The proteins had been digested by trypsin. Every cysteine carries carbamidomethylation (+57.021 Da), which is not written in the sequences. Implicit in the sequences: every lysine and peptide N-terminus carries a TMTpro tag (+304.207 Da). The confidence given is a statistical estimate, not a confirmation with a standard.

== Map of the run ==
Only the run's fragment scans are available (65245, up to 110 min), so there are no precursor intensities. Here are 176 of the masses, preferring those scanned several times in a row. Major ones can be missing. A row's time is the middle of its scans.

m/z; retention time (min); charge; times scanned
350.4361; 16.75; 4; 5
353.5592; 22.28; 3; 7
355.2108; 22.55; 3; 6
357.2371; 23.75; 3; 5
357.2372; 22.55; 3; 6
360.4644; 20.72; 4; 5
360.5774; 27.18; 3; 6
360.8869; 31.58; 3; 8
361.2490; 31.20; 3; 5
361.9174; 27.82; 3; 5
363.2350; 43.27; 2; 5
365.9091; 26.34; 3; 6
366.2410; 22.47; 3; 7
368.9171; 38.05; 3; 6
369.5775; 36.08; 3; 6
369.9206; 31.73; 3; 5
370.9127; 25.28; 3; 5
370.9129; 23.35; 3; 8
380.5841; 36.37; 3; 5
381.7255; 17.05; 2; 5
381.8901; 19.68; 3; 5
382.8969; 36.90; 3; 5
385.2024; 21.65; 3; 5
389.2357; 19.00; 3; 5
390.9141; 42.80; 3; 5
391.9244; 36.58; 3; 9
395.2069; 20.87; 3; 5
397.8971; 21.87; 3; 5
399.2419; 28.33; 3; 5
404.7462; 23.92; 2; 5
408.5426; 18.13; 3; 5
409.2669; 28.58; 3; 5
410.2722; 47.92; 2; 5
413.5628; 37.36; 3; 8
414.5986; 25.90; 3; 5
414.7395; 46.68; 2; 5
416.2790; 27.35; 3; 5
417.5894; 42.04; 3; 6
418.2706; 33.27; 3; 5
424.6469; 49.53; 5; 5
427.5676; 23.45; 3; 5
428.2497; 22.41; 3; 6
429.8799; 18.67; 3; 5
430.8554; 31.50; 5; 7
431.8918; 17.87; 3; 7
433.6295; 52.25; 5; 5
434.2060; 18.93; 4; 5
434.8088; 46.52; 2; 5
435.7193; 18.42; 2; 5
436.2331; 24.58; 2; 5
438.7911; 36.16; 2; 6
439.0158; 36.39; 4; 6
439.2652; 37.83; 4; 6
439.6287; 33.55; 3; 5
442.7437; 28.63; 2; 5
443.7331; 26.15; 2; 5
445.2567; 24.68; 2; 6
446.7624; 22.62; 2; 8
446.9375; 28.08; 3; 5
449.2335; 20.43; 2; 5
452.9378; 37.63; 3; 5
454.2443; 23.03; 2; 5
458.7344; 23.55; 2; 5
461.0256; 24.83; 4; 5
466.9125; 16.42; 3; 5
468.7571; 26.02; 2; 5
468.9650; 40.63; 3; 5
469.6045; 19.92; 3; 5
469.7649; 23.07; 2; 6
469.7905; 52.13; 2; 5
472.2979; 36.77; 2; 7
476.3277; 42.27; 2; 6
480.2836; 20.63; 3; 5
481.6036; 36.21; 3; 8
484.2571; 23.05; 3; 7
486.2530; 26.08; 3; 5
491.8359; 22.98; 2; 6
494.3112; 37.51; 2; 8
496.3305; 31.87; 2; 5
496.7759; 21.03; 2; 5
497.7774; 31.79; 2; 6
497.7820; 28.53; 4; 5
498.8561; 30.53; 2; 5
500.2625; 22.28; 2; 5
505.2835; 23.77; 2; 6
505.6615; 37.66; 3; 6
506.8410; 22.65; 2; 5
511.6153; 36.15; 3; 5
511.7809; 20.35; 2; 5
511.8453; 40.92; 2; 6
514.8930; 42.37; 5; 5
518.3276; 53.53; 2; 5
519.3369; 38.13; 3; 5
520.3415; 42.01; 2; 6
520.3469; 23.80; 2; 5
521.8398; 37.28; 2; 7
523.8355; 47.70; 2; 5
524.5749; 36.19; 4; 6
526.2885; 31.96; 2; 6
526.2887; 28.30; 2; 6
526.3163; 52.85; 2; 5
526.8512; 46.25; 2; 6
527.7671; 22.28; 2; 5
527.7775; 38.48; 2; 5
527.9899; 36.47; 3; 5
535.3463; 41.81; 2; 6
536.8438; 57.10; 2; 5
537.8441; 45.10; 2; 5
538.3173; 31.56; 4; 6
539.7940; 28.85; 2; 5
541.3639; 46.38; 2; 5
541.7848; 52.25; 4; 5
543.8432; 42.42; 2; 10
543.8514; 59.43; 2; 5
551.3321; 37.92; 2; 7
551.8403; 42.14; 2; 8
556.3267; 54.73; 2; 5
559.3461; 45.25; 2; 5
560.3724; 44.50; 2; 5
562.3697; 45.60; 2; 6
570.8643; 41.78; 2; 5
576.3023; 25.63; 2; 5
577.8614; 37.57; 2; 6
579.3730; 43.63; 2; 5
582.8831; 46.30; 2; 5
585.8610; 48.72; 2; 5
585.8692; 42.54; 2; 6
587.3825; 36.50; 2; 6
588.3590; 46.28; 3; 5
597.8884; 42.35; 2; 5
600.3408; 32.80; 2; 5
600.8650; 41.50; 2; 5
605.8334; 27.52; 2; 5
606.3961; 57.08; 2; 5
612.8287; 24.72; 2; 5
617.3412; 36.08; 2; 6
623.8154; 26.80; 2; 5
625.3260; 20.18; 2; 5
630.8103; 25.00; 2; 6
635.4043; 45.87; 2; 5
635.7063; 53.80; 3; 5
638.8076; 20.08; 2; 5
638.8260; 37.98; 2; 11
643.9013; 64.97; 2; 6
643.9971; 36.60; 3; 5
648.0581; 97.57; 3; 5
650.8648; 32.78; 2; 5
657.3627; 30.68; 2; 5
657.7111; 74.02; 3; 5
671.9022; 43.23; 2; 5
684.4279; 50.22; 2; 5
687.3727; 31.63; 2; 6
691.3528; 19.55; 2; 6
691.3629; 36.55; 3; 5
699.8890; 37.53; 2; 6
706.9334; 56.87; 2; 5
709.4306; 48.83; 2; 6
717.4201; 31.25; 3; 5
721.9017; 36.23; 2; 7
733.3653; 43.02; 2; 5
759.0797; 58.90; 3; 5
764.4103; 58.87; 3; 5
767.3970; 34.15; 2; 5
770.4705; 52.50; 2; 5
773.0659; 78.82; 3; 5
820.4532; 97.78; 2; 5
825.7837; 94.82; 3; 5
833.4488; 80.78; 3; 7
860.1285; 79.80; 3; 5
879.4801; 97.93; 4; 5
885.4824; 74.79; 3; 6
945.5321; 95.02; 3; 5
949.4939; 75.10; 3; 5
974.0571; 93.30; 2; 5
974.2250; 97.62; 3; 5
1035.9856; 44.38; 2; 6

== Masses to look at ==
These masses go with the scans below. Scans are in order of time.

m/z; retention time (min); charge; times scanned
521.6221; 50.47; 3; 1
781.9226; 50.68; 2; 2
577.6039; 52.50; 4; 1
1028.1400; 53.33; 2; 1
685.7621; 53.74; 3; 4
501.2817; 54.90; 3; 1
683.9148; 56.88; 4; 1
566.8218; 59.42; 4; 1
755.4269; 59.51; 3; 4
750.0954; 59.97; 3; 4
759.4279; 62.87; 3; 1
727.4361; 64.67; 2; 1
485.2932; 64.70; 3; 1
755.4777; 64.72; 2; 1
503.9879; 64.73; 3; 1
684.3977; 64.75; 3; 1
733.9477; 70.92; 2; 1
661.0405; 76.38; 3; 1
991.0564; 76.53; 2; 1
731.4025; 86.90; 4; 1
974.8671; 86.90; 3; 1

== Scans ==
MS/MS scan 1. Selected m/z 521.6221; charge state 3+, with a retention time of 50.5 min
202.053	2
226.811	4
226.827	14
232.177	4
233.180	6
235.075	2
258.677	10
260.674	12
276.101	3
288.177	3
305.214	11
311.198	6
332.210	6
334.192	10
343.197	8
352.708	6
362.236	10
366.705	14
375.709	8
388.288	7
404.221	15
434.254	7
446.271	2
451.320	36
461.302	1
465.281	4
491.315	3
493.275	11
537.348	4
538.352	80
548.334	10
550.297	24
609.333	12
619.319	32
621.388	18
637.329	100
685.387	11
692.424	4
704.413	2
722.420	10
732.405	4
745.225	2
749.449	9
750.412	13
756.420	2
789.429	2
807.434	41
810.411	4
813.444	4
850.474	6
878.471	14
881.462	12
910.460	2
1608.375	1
Top hit: GMGSLGAM[+15.9949]SK, 99%
Explained peaks: 637.33 b4 | 538.35 y2 | 807.43 b6 | 451.32 y1 | 619.32 b4-H2O | 550.30 b3 | 621.39 y3-CH4SO | 878.47 b7 | 750.41 b5 | 609.33 a4 | 260.67 y2-H2O^2 | 305.21 intact tag | 685.39 y3 | 493.28 b2 | 722.42 a5 | 362.24 b1 | 334.19 y3-H2O^2 | 749.45 y5-CH4SO | 343.20 y3^2 | 311.20 y3-CH4SO^2 | 850.47 a7 | 692.42 y4-CH4SO | 813.44 y5 | 465.28 a2 | 732.41 b5-H2O | 276.10 int. MGS | 235.08 int. M[+15.9949]S | 789.43 b6-H2O | 756.42 y4

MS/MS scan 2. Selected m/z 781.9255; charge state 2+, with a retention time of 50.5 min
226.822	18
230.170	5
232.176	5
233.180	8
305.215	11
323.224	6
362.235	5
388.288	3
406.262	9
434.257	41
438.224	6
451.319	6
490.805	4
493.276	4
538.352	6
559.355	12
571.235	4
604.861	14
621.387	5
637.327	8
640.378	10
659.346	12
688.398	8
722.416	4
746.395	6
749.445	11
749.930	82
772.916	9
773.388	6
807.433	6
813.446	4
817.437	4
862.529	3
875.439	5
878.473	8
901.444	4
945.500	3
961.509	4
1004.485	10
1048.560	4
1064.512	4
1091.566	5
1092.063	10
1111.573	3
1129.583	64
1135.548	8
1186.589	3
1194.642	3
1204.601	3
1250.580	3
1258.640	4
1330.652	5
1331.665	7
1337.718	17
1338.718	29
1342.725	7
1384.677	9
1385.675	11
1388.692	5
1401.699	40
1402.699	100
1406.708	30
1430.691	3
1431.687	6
Same neutral mass as scan 1, at another charge and at about the same time. Shared peaks include scan 1's b1, b2, b4, b6, b7, y1, y2 and y5.
Top hit: GMGSLGAM[+15.9949]SK, 90%
Explained peaks: 749.93 parent-CH4SO^2 | 305.22 intact tag | 749.45 y5-CH4SO | 772.92 parent-H2O^2 | 637.33 b4 | 878.47 b7 | 538.35 y2 | 451.32 y1 | 807.43 b6 | 621.39 y3-CH4SO | 362.24 b1 | 961.51 b8-CH4SO | 813.45 y5 | 493.28 b2 | 862.53 y6-CH4SO

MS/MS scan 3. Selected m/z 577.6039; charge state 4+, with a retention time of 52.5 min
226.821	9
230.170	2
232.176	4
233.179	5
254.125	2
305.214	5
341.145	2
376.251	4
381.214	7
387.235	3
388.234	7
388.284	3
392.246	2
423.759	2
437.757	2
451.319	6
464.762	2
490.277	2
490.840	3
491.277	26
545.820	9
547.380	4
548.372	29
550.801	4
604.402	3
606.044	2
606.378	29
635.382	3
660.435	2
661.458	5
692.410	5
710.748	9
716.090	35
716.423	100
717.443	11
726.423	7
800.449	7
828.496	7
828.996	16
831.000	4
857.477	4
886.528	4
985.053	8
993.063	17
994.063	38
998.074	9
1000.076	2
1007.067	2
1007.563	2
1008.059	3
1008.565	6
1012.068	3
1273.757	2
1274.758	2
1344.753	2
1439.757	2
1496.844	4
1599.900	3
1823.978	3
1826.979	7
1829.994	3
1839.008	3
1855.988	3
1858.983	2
Top hit: ADNRLPENLKPK, 99%
Explained peaks: 606.38 y10^3 | 548.37 y2 | 491.28 b2 | 381.21 b4^2 | 451.32 y1 | 305.21 intact tag | 376.25 b1 | 857.48 b5-NH3 | 550.80 b7^2 | 886.53 int. PENLK | 547.38 y4^2 | 604.40 y5^2 | 490.84 y3^2 | 660.44 int. NLK | 341.15 int. PEN | 437.76 b5^2

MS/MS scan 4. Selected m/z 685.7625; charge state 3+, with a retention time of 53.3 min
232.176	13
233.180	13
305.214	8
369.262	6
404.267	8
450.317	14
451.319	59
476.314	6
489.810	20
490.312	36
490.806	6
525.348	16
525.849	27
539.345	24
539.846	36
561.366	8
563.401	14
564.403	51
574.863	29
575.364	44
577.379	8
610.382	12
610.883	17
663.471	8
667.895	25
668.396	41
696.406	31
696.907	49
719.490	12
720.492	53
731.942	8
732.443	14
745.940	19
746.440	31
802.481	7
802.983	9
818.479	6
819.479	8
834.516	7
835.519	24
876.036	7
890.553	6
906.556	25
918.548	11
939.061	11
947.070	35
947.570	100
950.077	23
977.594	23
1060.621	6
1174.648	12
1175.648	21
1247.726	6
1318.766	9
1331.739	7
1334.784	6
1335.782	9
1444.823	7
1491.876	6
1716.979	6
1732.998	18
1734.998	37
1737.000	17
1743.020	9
Top hit: KAGNVAADGVIK, 99%
Explained peaks: 451.32 y1 | 720.49 y4 | 564.40 y2 | 696.91 b9^2 | 575.36 b6^2 | 668.40 b8^2 | 490.31 b4^2 | 539.85 b5^2 | 746.44 b10^2 | 906.56 y6 | 835.52 y5 | 977.59 y7 | 610.88 b7^2 | 1335.78 b8 | 802.98 b11^2 | 1318.77 y11 | 305.21 intact tag | 663.47 y3 | 1491.88 b10 | 1247.73 y10 | 369.26 b1^2

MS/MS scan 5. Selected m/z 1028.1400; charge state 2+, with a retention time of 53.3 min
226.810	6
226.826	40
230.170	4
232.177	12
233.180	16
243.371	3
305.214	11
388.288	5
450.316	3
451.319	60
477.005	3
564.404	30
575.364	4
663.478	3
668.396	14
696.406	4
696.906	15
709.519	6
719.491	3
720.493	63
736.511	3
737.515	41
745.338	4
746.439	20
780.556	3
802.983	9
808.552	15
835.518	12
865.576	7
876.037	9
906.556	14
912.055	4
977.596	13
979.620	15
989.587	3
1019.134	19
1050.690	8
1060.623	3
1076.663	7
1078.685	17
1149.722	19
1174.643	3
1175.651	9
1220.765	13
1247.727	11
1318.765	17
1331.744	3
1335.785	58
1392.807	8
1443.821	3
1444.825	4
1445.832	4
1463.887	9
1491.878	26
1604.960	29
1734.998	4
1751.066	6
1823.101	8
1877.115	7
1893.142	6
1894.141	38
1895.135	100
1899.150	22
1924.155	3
Same neutral mass as scan 4, in a different charge state and at about the same time. Recurring here: scan 4's y2, y3, y4, y5, y6, y7, y10 and y11.
Top hit: KAGNVAADGVIK, 99%
Explained peaks: 720.49 y4 | 451.32 y1 | 1335.79 b8 | 737.52 b1 | 564.40 y2 | 1604.96 b11 | 1491.88 b10 | 746.44 b10^2 | 1019.13 parent-H2O^2 | 1149.72 b6 | 1318.77 y11 | 1078.69 b5 | 979.62 b4 | 808.55 b2 | 696.91 b9^2 | 668.40 b8^2 | 906.56 y6 | 977.60 y7 | 1220.77 b7 | 835.52 y5 | 1247.73 y10 | 305.21 intact tag | 1463.89 a10 | 802.98 b11^2 | 1392.81 b9 | 1050.69 a5 | 865.58 b3 | 1076.66 y8 | 709.52 a1 | 575.36 b6^2 | 663.48 y3 | 780.56 a2

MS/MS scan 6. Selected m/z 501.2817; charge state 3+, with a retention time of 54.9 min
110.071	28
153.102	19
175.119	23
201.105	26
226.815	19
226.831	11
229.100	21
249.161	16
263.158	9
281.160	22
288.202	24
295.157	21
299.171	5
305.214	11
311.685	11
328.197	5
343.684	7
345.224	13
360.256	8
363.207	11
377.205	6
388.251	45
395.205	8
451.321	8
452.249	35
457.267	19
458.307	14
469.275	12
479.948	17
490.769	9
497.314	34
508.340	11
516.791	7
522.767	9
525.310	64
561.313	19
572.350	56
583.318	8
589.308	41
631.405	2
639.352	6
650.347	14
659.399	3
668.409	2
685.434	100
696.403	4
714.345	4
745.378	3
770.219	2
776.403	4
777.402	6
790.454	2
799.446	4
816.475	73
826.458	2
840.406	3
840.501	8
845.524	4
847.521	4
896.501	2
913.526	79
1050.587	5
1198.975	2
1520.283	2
Top hit: M[+15.9949]HPMLNIAVR, 99%
Explained peaks: 685.43 y6 | 913.53 y8 | 816.48 y7 | 525.31 b2-CH4SO | 572.35 y5 | 589.31 b2 | 452.25 b1 | 110.07 immonium H | 201.11 int. PM-CO | 175.12 y1 | 295.16 b2^2 | 229.10 int. PM | 457.27 y8^2 | 561.31 a2 | 479.95 parent-CH4SO^3 | 458.31 y4 | 345.22 y3 | 305.21 intact tag | 522.77 b6^2 | 343.68 b3^2 | 299.17 int. NIA | 328.20 y3-NH3 | 1050.59 y9 | 799.45 y7-NH3 | 668.41 y6-NH3 | 896.50 y8-NH3

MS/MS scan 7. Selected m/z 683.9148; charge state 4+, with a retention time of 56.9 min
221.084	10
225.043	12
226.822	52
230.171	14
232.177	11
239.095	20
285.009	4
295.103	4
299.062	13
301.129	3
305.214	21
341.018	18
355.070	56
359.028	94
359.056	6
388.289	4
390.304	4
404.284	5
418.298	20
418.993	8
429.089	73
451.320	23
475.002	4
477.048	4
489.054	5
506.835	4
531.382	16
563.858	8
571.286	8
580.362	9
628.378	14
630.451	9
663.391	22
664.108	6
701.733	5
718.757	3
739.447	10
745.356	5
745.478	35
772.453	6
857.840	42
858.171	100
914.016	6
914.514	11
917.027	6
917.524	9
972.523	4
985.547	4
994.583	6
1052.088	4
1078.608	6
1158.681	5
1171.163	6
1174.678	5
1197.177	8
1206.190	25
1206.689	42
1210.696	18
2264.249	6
Top hit: LLVDGKQDENKEK, 99%
Explained peaks: 745.48 b4 | 451.32 y1 | 663.39 y9^3 | 305.21 intact tag | 418.30 b1 | 531.38 b2 | 628.38 y5^2 | 739.45 b8^2 | 630.45 b3 | 580.36 y2 | 563.86 y4^2 | 994.58 y9^2 | 772.45 y12^3 | 701.73 y10^3 | 390.30 a1 | 1052.09 y10^2 | 506.84 y3^2

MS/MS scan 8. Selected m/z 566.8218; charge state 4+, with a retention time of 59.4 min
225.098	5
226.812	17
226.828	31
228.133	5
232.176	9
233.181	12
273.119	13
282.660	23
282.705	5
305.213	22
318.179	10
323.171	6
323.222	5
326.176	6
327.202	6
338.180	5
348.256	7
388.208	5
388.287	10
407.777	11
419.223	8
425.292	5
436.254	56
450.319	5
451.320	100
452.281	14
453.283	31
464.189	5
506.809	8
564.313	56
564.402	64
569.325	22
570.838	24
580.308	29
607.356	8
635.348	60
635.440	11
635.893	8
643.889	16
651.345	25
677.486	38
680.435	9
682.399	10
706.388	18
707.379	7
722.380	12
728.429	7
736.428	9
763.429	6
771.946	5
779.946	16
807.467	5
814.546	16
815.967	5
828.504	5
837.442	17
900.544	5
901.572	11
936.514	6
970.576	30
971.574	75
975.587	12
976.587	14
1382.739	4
Top hit: M[+15.9949]QAASGQLQQSHLLK, 99%
Explained peaks: 451.32 y1 | 564.40 y2 | 677.49 y3 | 580.31 b2 | 651.35 b3 | 570.84 y7-NH3^2 | 305.21 intact tag | 814.55 y4 | 273.12 int. SGQ | 722.38 b4 | 901.57 y5 | 407.78 y4^2 | 635.89 y8^2 | 506.81 y6-NH3^2 | 728.43 y10^2 | 763.43 y11-NH3^2 | 771.95 y11^2 | 338.18 int. SHL | 282.71 y2^2 | 807.47 y12^2

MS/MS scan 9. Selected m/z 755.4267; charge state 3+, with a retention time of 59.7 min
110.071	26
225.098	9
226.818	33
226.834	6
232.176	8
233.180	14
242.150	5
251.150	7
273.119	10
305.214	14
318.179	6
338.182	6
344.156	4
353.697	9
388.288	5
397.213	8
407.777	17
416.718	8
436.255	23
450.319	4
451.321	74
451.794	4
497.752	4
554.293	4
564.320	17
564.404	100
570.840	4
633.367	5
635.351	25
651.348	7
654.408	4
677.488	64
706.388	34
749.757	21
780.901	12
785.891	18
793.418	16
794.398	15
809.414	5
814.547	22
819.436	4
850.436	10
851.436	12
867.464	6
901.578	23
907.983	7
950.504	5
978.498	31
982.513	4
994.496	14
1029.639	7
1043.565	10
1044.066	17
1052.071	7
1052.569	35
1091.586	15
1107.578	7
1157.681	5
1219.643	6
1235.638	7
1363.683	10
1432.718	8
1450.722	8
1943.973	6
Same neutral mass as scan 8, at another charge and at about the same time. Recurring here: scan 8's b3, y1, y2, y3, y4, y4^2 and y5.
Top hit: M[+15.9949]QAASGQLQQSHLLK, 99%
Explained peaks: 564.40 y2 | 451.32 y1 | 677.49 y3 | 110.07 immonium H | 901.58 y5 | 814.55 y4 | 749.76 parent-NH3^3 | 785.89 b12-NH3^2 | 407.78 y4^2 | 794.40 b12^2 | 305.21 intact tag | 994.50 b7 | 273.12 int. SGQ | 225.10 int. SH | 1450.72 b11 | 1432.72 b11-H2O | 251.15 int. HL | 1235.64 b9 | 1107.58 b8 | 651.35 b3 | 1029.64 y6 | 338.18 int. SHL | 242.15 int. QL | 809.41 b5 | 570.84 y7-NH3^2 | 344.16 int. QQS

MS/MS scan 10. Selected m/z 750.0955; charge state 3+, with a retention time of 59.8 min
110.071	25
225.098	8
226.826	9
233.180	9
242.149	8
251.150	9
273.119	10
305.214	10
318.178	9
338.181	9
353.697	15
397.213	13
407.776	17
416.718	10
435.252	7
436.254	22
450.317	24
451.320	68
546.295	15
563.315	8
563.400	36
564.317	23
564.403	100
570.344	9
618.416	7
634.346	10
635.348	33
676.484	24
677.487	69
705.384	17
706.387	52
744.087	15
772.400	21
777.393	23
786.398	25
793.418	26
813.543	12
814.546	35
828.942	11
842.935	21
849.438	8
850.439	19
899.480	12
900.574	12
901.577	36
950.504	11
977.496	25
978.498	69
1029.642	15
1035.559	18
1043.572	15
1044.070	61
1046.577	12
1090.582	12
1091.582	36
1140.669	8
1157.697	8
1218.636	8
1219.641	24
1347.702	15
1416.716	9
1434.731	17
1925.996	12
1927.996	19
Against scan 8, the neutral mass is about 15.99 Da lighter. Shared peaks include that scan's y1, y2, y3, y4, y4^2 and y5. Shifted by that mass: scan 8's b2 to 564.32, b3 to 635.35, b4 to 706.39.
Top hit: MQAASGQLQQSHLLK, 99%
Explained peaks: 564.40 y2 | 677.49 y3 | 978.50 b7 | 451.32 y1 | 706.39 b4 | 1091.58 b8 | 901.58 y5 | 814.55 y4 | 635.35 b3 | 793.42 b5 | 786.40 b12^2 | 110.07 immonium H | 1219.64 b9 | 777.39 b12-H2O^2 | 564.32 b2 | 436.25 b1 | 842.94 b13^2 | 850.44 b6 | 407.78 y4^2 | 1434.73 b11 | 744.09 parent-H2O^3 | 1029.64 y6 | 1347.70 b10 | 899.48 b14^2 | 950.50 a7 | 305.21 intact tag | 273.12 int. SGQ | 251.15 int. HL | 338.18 int. SHL | 1416.72 b11-H2O | 570.34 y7-H2O^2 | 225.10 int. SH | 242.15 int. QL | 1157.70 y7 | 1140.67 y7-NH3

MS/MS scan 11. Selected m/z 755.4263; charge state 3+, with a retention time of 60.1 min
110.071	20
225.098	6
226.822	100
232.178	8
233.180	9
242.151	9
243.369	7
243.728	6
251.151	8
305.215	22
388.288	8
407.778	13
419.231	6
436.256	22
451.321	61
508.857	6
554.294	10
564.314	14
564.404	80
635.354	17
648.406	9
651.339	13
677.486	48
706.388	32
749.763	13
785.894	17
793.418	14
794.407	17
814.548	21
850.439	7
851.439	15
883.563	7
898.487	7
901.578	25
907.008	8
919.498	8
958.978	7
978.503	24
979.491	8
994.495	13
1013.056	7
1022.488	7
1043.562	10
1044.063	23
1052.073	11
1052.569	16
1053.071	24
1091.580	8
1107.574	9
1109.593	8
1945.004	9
Same neutral mass as scan 8, in a different charge state. Shared peaks include that scan's b3, y1, y2, y3, y4, y4^2 and y5.
Top hit: M[+15.9949]QAASGQLQQSHLLK, 98%
Explained peaks: 564.40 y2 | 451.32 y1 | 677.49 y3 | 901.58 y5 | 305.22 intact tag | 814.55 y4 | 110.07 immonium H | 785.89 b12-NH3^2 | 794.41 b12^2 | 749.76 parent-NH3^3 | 994.50 b7 | 407.78 y4^2 | 651.34 b3 | 242.15 int. QL | 1107.57 b8 | 251.15 int. HL | 907.01 y14^2 | 898.49 b14-H2O^2 | 883.56 y5-H2O | 225.10 int. SH

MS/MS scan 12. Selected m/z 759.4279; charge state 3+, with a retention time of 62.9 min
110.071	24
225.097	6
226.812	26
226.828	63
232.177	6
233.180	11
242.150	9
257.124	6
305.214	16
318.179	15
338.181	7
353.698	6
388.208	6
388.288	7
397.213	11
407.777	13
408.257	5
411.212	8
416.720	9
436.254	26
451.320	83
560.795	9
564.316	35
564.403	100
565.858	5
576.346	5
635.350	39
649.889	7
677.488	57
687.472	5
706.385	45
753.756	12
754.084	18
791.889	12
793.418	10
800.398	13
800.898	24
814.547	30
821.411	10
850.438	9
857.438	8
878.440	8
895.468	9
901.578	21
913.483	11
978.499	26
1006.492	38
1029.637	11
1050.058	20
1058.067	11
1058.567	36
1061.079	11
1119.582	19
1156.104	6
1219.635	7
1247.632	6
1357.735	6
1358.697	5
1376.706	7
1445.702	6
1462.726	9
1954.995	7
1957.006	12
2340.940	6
Relative to scan 10, the neutral mass is about 28.00 Da heavier. The peaks in common include that scan's b4, y1, y2, y3, y4, y4^2, y5 and y6. Shifted by that mass: that scan's b5 to 821.41, b6 to 878.44, b7 to 1006.49, b8 to 1119.58, b9 to 1247.63.
Top hit: MQAAS[+27.9949]GQLQQSHLLK, 65%
Explained peaks: 564.40 y2 | 451.32 y1 | 677.49 y3 | 706.39 b4 | 635.35 b3 | 1006.49 b7 | 564.32 b2 | 814.55 y4 | 978.50 a7 | 436.25 b1 | 110.07 immonium H | 800.90 b12^2 isotope | 901.58 y5 | 1119.58 b8 | 305.21 intact tag | 800.40 b12^2 | 407.78 y4^2 | 753.76 parent-NH3^3 | 791.89 b12-NH3^2 | 913.48 b14^2 | 1029.64 y6 | 793.42 a5 | 821.41 b5 | 850.44 a6 | 242.15 int. QL | 1462.73 b11 | 878.44 b6 | 338.18 int. SHL | 1219.64 a9 | 1445.70 b11-NH3 | 1247.63 b9 | 225.10 int. SH | 257.12 int. QQ | 408.26 a1

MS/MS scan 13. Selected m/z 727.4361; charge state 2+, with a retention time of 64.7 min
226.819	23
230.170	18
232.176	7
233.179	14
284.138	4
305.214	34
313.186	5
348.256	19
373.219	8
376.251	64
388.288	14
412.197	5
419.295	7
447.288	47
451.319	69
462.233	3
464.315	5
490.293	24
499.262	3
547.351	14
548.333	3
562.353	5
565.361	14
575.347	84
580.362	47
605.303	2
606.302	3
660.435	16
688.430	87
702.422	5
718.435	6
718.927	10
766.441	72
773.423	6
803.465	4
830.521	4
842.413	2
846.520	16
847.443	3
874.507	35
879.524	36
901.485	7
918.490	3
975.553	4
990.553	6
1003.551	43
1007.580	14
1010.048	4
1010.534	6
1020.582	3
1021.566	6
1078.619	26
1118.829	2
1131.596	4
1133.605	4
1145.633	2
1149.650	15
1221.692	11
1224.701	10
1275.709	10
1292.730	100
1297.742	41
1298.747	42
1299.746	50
Top hit: AAQLWEK, 99%
Explained peaks: 688.43 b4 | 575.35 b3 | 766.44 y3 | 451.32 y1 | 376.25 b1 | 580.36 y2 | 447.29 b2 | 1003.55 b6 | 879.52 y4 | 874.51 b5 | 305.21 intact tag | 1078.62 y6 | 348.26 a1 | 660.44 a4 | 846.52 a5 | 1007.58 y5 | 547.35 a3 | 718.93 parent-NH3^2 | 419.30 a2 | 990.55 y5-NH3 | 718.44 parent-H2O^2 | 313.19 int. AQL | 562.35 y2-H2O | 975.55 a6 | 499.26 int. AQLW
Probably mixed in: ANPWQQFAETHNK/3 at m/z 727.06, with 490.29 b2 | 565.36 y2 | 702.42 y3 | 773.42 b4 | 803.47 y4 | 901.49 b5

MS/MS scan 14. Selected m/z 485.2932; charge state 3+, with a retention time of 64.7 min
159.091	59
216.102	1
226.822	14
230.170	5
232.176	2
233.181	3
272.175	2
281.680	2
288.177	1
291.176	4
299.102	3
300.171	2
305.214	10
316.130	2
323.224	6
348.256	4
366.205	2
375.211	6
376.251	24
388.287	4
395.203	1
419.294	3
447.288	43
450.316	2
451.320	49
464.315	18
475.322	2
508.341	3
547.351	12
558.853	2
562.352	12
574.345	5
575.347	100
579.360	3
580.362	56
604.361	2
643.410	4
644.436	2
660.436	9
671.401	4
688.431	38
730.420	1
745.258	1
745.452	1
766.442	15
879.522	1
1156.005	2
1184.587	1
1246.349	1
Same neutral mass as scan 13, at another charge and at about the same time. Shared peaks include scan 13's b1, b2, b3, b4, y1, y2, y3 and y4.
Top hit: AAQLWEK, 99%
Explained peaks: 575.35 b3 | 159.09 immonium W | 580.36 y2 | 451.32 y1 | 447.29 b2 | 688.43 b4 | 376.25 b1 | 766.44 y3 | 547.35 a3 | 562.35 y2-H2O | 305.21 intact tag | 660.44 a4 | 375.21 y3-NH3^2 | 671.40 b4-NH3 | 348.26 a1 | 419.29 a2 | 272.18 int. LW-CO | 281.68 y2-H2O^2 | 300.17 int. LW | 316.13 int. WE | 879.52 y4

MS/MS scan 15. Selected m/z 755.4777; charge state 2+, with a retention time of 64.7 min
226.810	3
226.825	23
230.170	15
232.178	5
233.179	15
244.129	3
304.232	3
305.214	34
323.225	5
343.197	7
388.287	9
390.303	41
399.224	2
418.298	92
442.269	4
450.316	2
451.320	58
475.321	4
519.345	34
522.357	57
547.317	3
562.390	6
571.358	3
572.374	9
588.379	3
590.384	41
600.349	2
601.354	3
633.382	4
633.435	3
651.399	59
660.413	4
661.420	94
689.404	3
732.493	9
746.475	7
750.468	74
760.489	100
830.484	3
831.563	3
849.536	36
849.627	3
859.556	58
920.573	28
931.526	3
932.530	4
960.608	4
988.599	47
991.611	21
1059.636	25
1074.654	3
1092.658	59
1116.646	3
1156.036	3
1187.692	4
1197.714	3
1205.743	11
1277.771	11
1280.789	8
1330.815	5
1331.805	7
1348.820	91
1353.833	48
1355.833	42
Top hit: ITAAVVEAK, 99%
Explained peaks: 760.49 b5 | 661.42 b4 | 418.30 b1 | 750.47 y4 | 1092.66 y8 | 651.40 y3 | 451.32 y1 | 859.56 b6 | 522.36 y2 | 988.60 b7 | 590.38 b3 | 390.30 a1 | 849.54 y5 | 519.35 b2 | 305.21 intact tag | 920.57 y6 | 1059.64 b8 | 991.61 y7 | 572.37 b3-H2O | 732.49 a5 | 746.48 parent-H2O^2 | 343.20 int. TAAV | 562.39 a3 | 960.61 a7 | 1074.65 y8-H2O | 831.56 a6 | 244.13 int. TAA | 399.22 int. AVVE

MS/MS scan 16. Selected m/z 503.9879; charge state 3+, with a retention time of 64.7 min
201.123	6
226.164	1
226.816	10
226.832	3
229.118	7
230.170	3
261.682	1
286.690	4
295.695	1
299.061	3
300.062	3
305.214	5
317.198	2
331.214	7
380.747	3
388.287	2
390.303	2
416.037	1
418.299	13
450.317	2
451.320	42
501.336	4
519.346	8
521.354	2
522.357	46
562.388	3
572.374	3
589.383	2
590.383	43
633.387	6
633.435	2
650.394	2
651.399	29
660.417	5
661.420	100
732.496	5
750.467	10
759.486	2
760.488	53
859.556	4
The same neutral mass as scan 15, at another charge and at about the same time. Shared peaks include that scan's b3, b4, b5, b6, y1, y2, y3 and y4.
Top hit: ITAAVVEAK, 99%
Explained peaks: 661.42 b4 | 760.49 b5 | 522.36 y2 | 590.38 b3 | 451.32 y1 | 651.40 y3 | 418.30 b1 | 750.47 y4 | 519.35 b2 | 229.12 int. VE | 633.39 y3-H2O | 201.12 int. VE-CO | 305.21 intact tag | 732.50 a5 | 859.56 b6 | 501.34 b2-H2O | 572.37 b3-H2O | 562.39 a3 | 390.30 a1 | 317.20 y3-H2O^2 | 261.68 y2^2 | 226.16 y1^2

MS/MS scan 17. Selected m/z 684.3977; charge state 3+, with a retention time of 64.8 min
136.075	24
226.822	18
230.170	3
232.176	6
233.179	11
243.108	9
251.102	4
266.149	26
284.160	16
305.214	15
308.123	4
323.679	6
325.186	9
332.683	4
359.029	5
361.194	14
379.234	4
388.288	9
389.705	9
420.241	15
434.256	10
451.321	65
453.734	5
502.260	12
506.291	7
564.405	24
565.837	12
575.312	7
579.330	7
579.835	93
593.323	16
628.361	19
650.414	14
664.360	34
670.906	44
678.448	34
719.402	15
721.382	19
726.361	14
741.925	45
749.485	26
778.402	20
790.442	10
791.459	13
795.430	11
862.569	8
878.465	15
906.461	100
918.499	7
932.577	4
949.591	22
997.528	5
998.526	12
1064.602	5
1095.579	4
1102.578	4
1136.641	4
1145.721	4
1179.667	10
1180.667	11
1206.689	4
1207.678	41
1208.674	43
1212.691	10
Top hit: SNSAGGQPVSLANLK, 99%
Explained peaks: 906.46 b7 | 451.32 y1 | 678.45 y3 | 664.36 b4 | 749.49 y4 | 266.15 int. PVS-H2O | 564.41 y2 | 778.40 b6 | 721.38 b5 | 284.16 int. PVS | 593.32 b3 | 305.21 intact tag | 878.47 a7 | 243.11 int. GGQ | 325.19 int. QPV | 862.57 y5 | 575.31 b3-H2O | 506.29 b2 | 1102.58 b9 | 1145.72 y8 | 932.58 y6-NH3

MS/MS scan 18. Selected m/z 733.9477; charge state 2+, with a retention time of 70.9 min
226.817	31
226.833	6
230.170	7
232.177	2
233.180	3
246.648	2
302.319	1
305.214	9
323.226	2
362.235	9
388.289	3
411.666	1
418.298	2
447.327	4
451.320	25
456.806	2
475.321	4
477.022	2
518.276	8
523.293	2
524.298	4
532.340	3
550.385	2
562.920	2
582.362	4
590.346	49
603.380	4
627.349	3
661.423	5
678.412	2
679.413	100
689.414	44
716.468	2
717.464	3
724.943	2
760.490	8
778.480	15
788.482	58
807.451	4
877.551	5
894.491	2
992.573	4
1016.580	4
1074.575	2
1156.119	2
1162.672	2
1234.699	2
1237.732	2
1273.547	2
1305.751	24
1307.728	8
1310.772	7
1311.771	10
Top hit: GLDVVPMK, 99%
Explained peaks: 679.41 y3 | 788.48 b5 | 590.35 b3 | 689.41 b4 | 451.32 y1 | 778.48 y4 | 305.21 intact tag | 362.24 b1 | 760.49 a5 | 877.55 y5 | 661.42 a4 | 582.36 y2 | 992.57 y6 | 475.32 b2 | 1016.58 b7 | 447.33 a2 | 724.94 parent-H2O^2

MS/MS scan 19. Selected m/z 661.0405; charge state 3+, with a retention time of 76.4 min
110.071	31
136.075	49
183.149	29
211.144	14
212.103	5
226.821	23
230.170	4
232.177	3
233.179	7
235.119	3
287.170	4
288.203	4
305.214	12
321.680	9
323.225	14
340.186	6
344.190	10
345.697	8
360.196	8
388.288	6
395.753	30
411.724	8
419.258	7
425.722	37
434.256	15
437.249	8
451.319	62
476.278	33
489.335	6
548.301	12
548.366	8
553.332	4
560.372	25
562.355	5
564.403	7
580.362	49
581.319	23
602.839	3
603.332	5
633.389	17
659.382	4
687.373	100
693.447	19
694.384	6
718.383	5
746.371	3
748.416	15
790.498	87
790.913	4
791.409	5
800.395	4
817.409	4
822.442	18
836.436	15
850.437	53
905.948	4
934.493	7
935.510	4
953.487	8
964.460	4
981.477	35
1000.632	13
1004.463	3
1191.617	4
Top hit: GGGPNYMPIPLEK, 99%
Explained peaks: 687.37 b5 | 790.50 y4 | 451.32 y1 | 850.44 b6 | 136.08 immonium Y | 580.36 y2 | 981.48 b7 | 476.28 b3 | 395.75 y4^2 | 183.15 int. PI-CO | 693.45 y3 | 822.44 a6 | 211.14 int. PI | 1000.63 y6 | 305.21 intact tag | 953.49 a7 | 419.26 b2 | 340.19 int. PLE | 212.10 int. PN | 562.36 y2-H2O | 1191.62 b9 | 659.38 a5

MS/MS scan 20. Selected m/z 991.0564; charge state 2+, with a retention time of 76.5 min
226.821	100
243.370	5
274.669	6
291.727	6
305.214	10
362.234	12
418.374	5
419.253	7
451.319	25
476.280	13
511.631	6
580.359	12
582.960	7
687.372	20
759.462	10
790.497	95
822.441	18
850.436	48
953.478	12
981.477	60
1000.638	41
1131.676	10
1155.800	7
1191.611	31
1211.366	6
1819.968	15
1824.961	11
The same neutral mass as scan 19, at another charge and at about the same time. Shared peaks include that scan's b5, b6, b7, b9, y1, y2, y4 and y6.
Top hit: GGGPNYMPIPLEK, 99%
Explained peaks: 790.50 y4 | 981.48 b7 | 850.44 b6 | 1000.64 y6 | 1191.61 b9 | 451.32 y1 | 687.37 b5 | 822.44 a6 | 476.28 b3 | 580.36 y2 | 362.23 b1 | 953.48 a7 | 305.21 intact tag | 1131.68 y7 | 419.25 b2

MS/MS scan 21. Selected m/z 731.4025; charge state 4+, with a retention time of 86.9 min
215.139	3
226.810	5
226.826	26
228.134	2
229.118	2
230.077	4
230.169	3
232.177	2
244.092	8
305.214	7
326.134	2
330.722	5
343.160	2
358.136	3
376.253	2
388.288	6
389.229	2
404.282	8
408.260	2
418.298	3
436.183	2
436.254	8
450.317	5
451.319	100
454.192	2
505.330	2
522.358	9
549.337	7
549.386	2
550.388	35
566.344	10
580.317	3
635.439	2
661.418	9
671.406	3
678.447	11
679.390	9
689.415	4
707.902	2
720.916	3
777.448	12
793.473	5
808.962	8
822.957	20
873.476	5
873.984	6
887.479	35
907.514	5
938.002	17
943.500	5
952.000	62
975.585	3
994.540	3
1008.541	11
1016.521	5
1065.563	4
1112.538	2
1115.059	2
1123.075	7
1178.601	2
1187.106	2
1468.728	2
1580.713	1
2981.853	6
Top hit: MLIDVVRPETWEELNDQVK, 99%
Explained peaks: 451.32 y1 | 952.00 b13^2 | 887.48 b12^2 | 550.39 y2 | 822.96 b11^2 | 777.45 b4 | 678.45 y3 | 1008.54 b14^2 | 566.34 b7^2 | 679.39 b9^2 | 661.42 y3-NH3 | 244.09 int. DQ | 436.25 b1 | 1123.08 b16^2 | 549.34 b2 | 305.21 intact tag | 907.51 y5 | 793.47 y4 | 230.08 int. ND | 1065.56 b15^2 | 975.59 b6 | 358.14 int. NDQ | 720.92 b10-H2O^2 | 343.16 int. LND | 1187.11 b17^2 | 1178.60 b17-NH3^2 | 229.12 int. ID | 228.13 int. LN | 408.26 a1

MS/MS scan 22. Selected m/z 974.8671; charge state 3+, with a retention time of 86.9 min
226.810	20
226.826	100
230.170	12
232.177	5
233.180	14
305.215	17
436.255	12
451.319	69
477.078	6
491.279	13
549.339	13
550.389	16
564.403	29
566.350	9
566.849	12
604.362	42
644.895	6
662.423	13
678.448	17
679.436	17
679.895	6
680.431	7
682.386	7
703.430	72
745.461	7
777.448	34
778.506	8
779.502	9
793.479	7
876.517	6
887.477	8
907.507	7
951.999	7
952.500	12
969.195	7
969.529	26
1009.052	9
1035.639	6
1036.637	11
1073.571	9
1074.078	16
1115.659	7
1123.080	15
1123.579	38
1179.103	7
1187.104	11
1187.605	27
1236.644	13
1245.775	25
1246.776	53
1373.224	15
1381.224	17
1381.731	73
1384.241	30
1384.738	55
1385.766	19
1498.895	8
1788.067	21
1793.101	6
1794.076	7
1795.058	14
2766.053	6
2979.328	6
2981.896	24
The same neutral mass as scan 21, at another charge and at about the same time. Recurring here: scan 21's b13^2, b16^2, b17^2, y1, y2, y3, y4 and y5.
Top hit: MLIDVVRPETWEELNDQVK, 99%
Explained peaks: 451.32 y1 | 1123.58 b16^2 isotope | 777.45 b4 | 1187.61 b17^2 isotope | 678.45 y3 | 305.22 intact tag | 1074.08 y15^2 isotope | 550.39 y2 | 1123.08 b16^2 | 549.34 b2 | 662.42 b3 | 1236.64 b18^2 | 436.26 b1 | 952.50 b13^2 isotope | 566.85 b7^2 isotope | 1187.10 b17^2 | 1073.57 y15^2 | 566.35 b7^2 | 887.48 b12^2 | 793.48 y4 | 1179.10 y17-NH3^2 | 969.20 parent-NH3^3 | 952.00 b13^2 | 907.51 y5 | 876.52 b5

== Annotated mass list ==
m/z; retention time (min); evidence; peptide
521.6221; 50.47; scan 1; GMGSLGAM[+15.9949]SK
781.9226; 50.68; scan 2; GMGSLGAM[+15.9949]SK
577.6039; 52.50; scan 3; ADNRLPENLKPK
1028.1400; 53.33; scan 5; KAGNVAADGVIK
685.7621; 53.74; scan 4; KAGNVAADGVIK
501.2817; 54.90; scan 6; M[+15.9949]HPMLNIAVR
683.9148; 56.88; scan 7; LLVDGKQDENKEK
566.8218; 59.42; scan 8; M[+15.9949]QAASGQLQQSHLLK
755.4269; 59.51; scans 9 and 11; M[+15.9949]QAASGQLQQSHLLK
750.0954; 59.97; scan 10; MQAASGQLQQSHLLK
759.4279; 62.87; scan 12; MQAAS[+27.9949]GQLQQSHLLK (uncertain)
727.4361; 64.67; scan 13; AAQLWEK
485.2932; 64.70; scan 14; AAQLWEK
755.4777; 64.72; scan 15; ITAAVVEAK
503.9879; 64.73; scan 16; ITAAVVEAK
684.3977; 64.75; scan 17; SNSAGGQPVSLANLK
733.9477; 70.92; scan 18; GLDVVPMK
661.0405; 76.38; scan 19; GGGPNYMPIPLEK
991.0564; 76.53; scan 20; GGGPNYMPIPLEK
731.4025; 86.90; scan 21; MLIDVVRPETWEELNDQVK
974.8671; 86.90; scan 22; MLIDVVRPETWEELNDQVK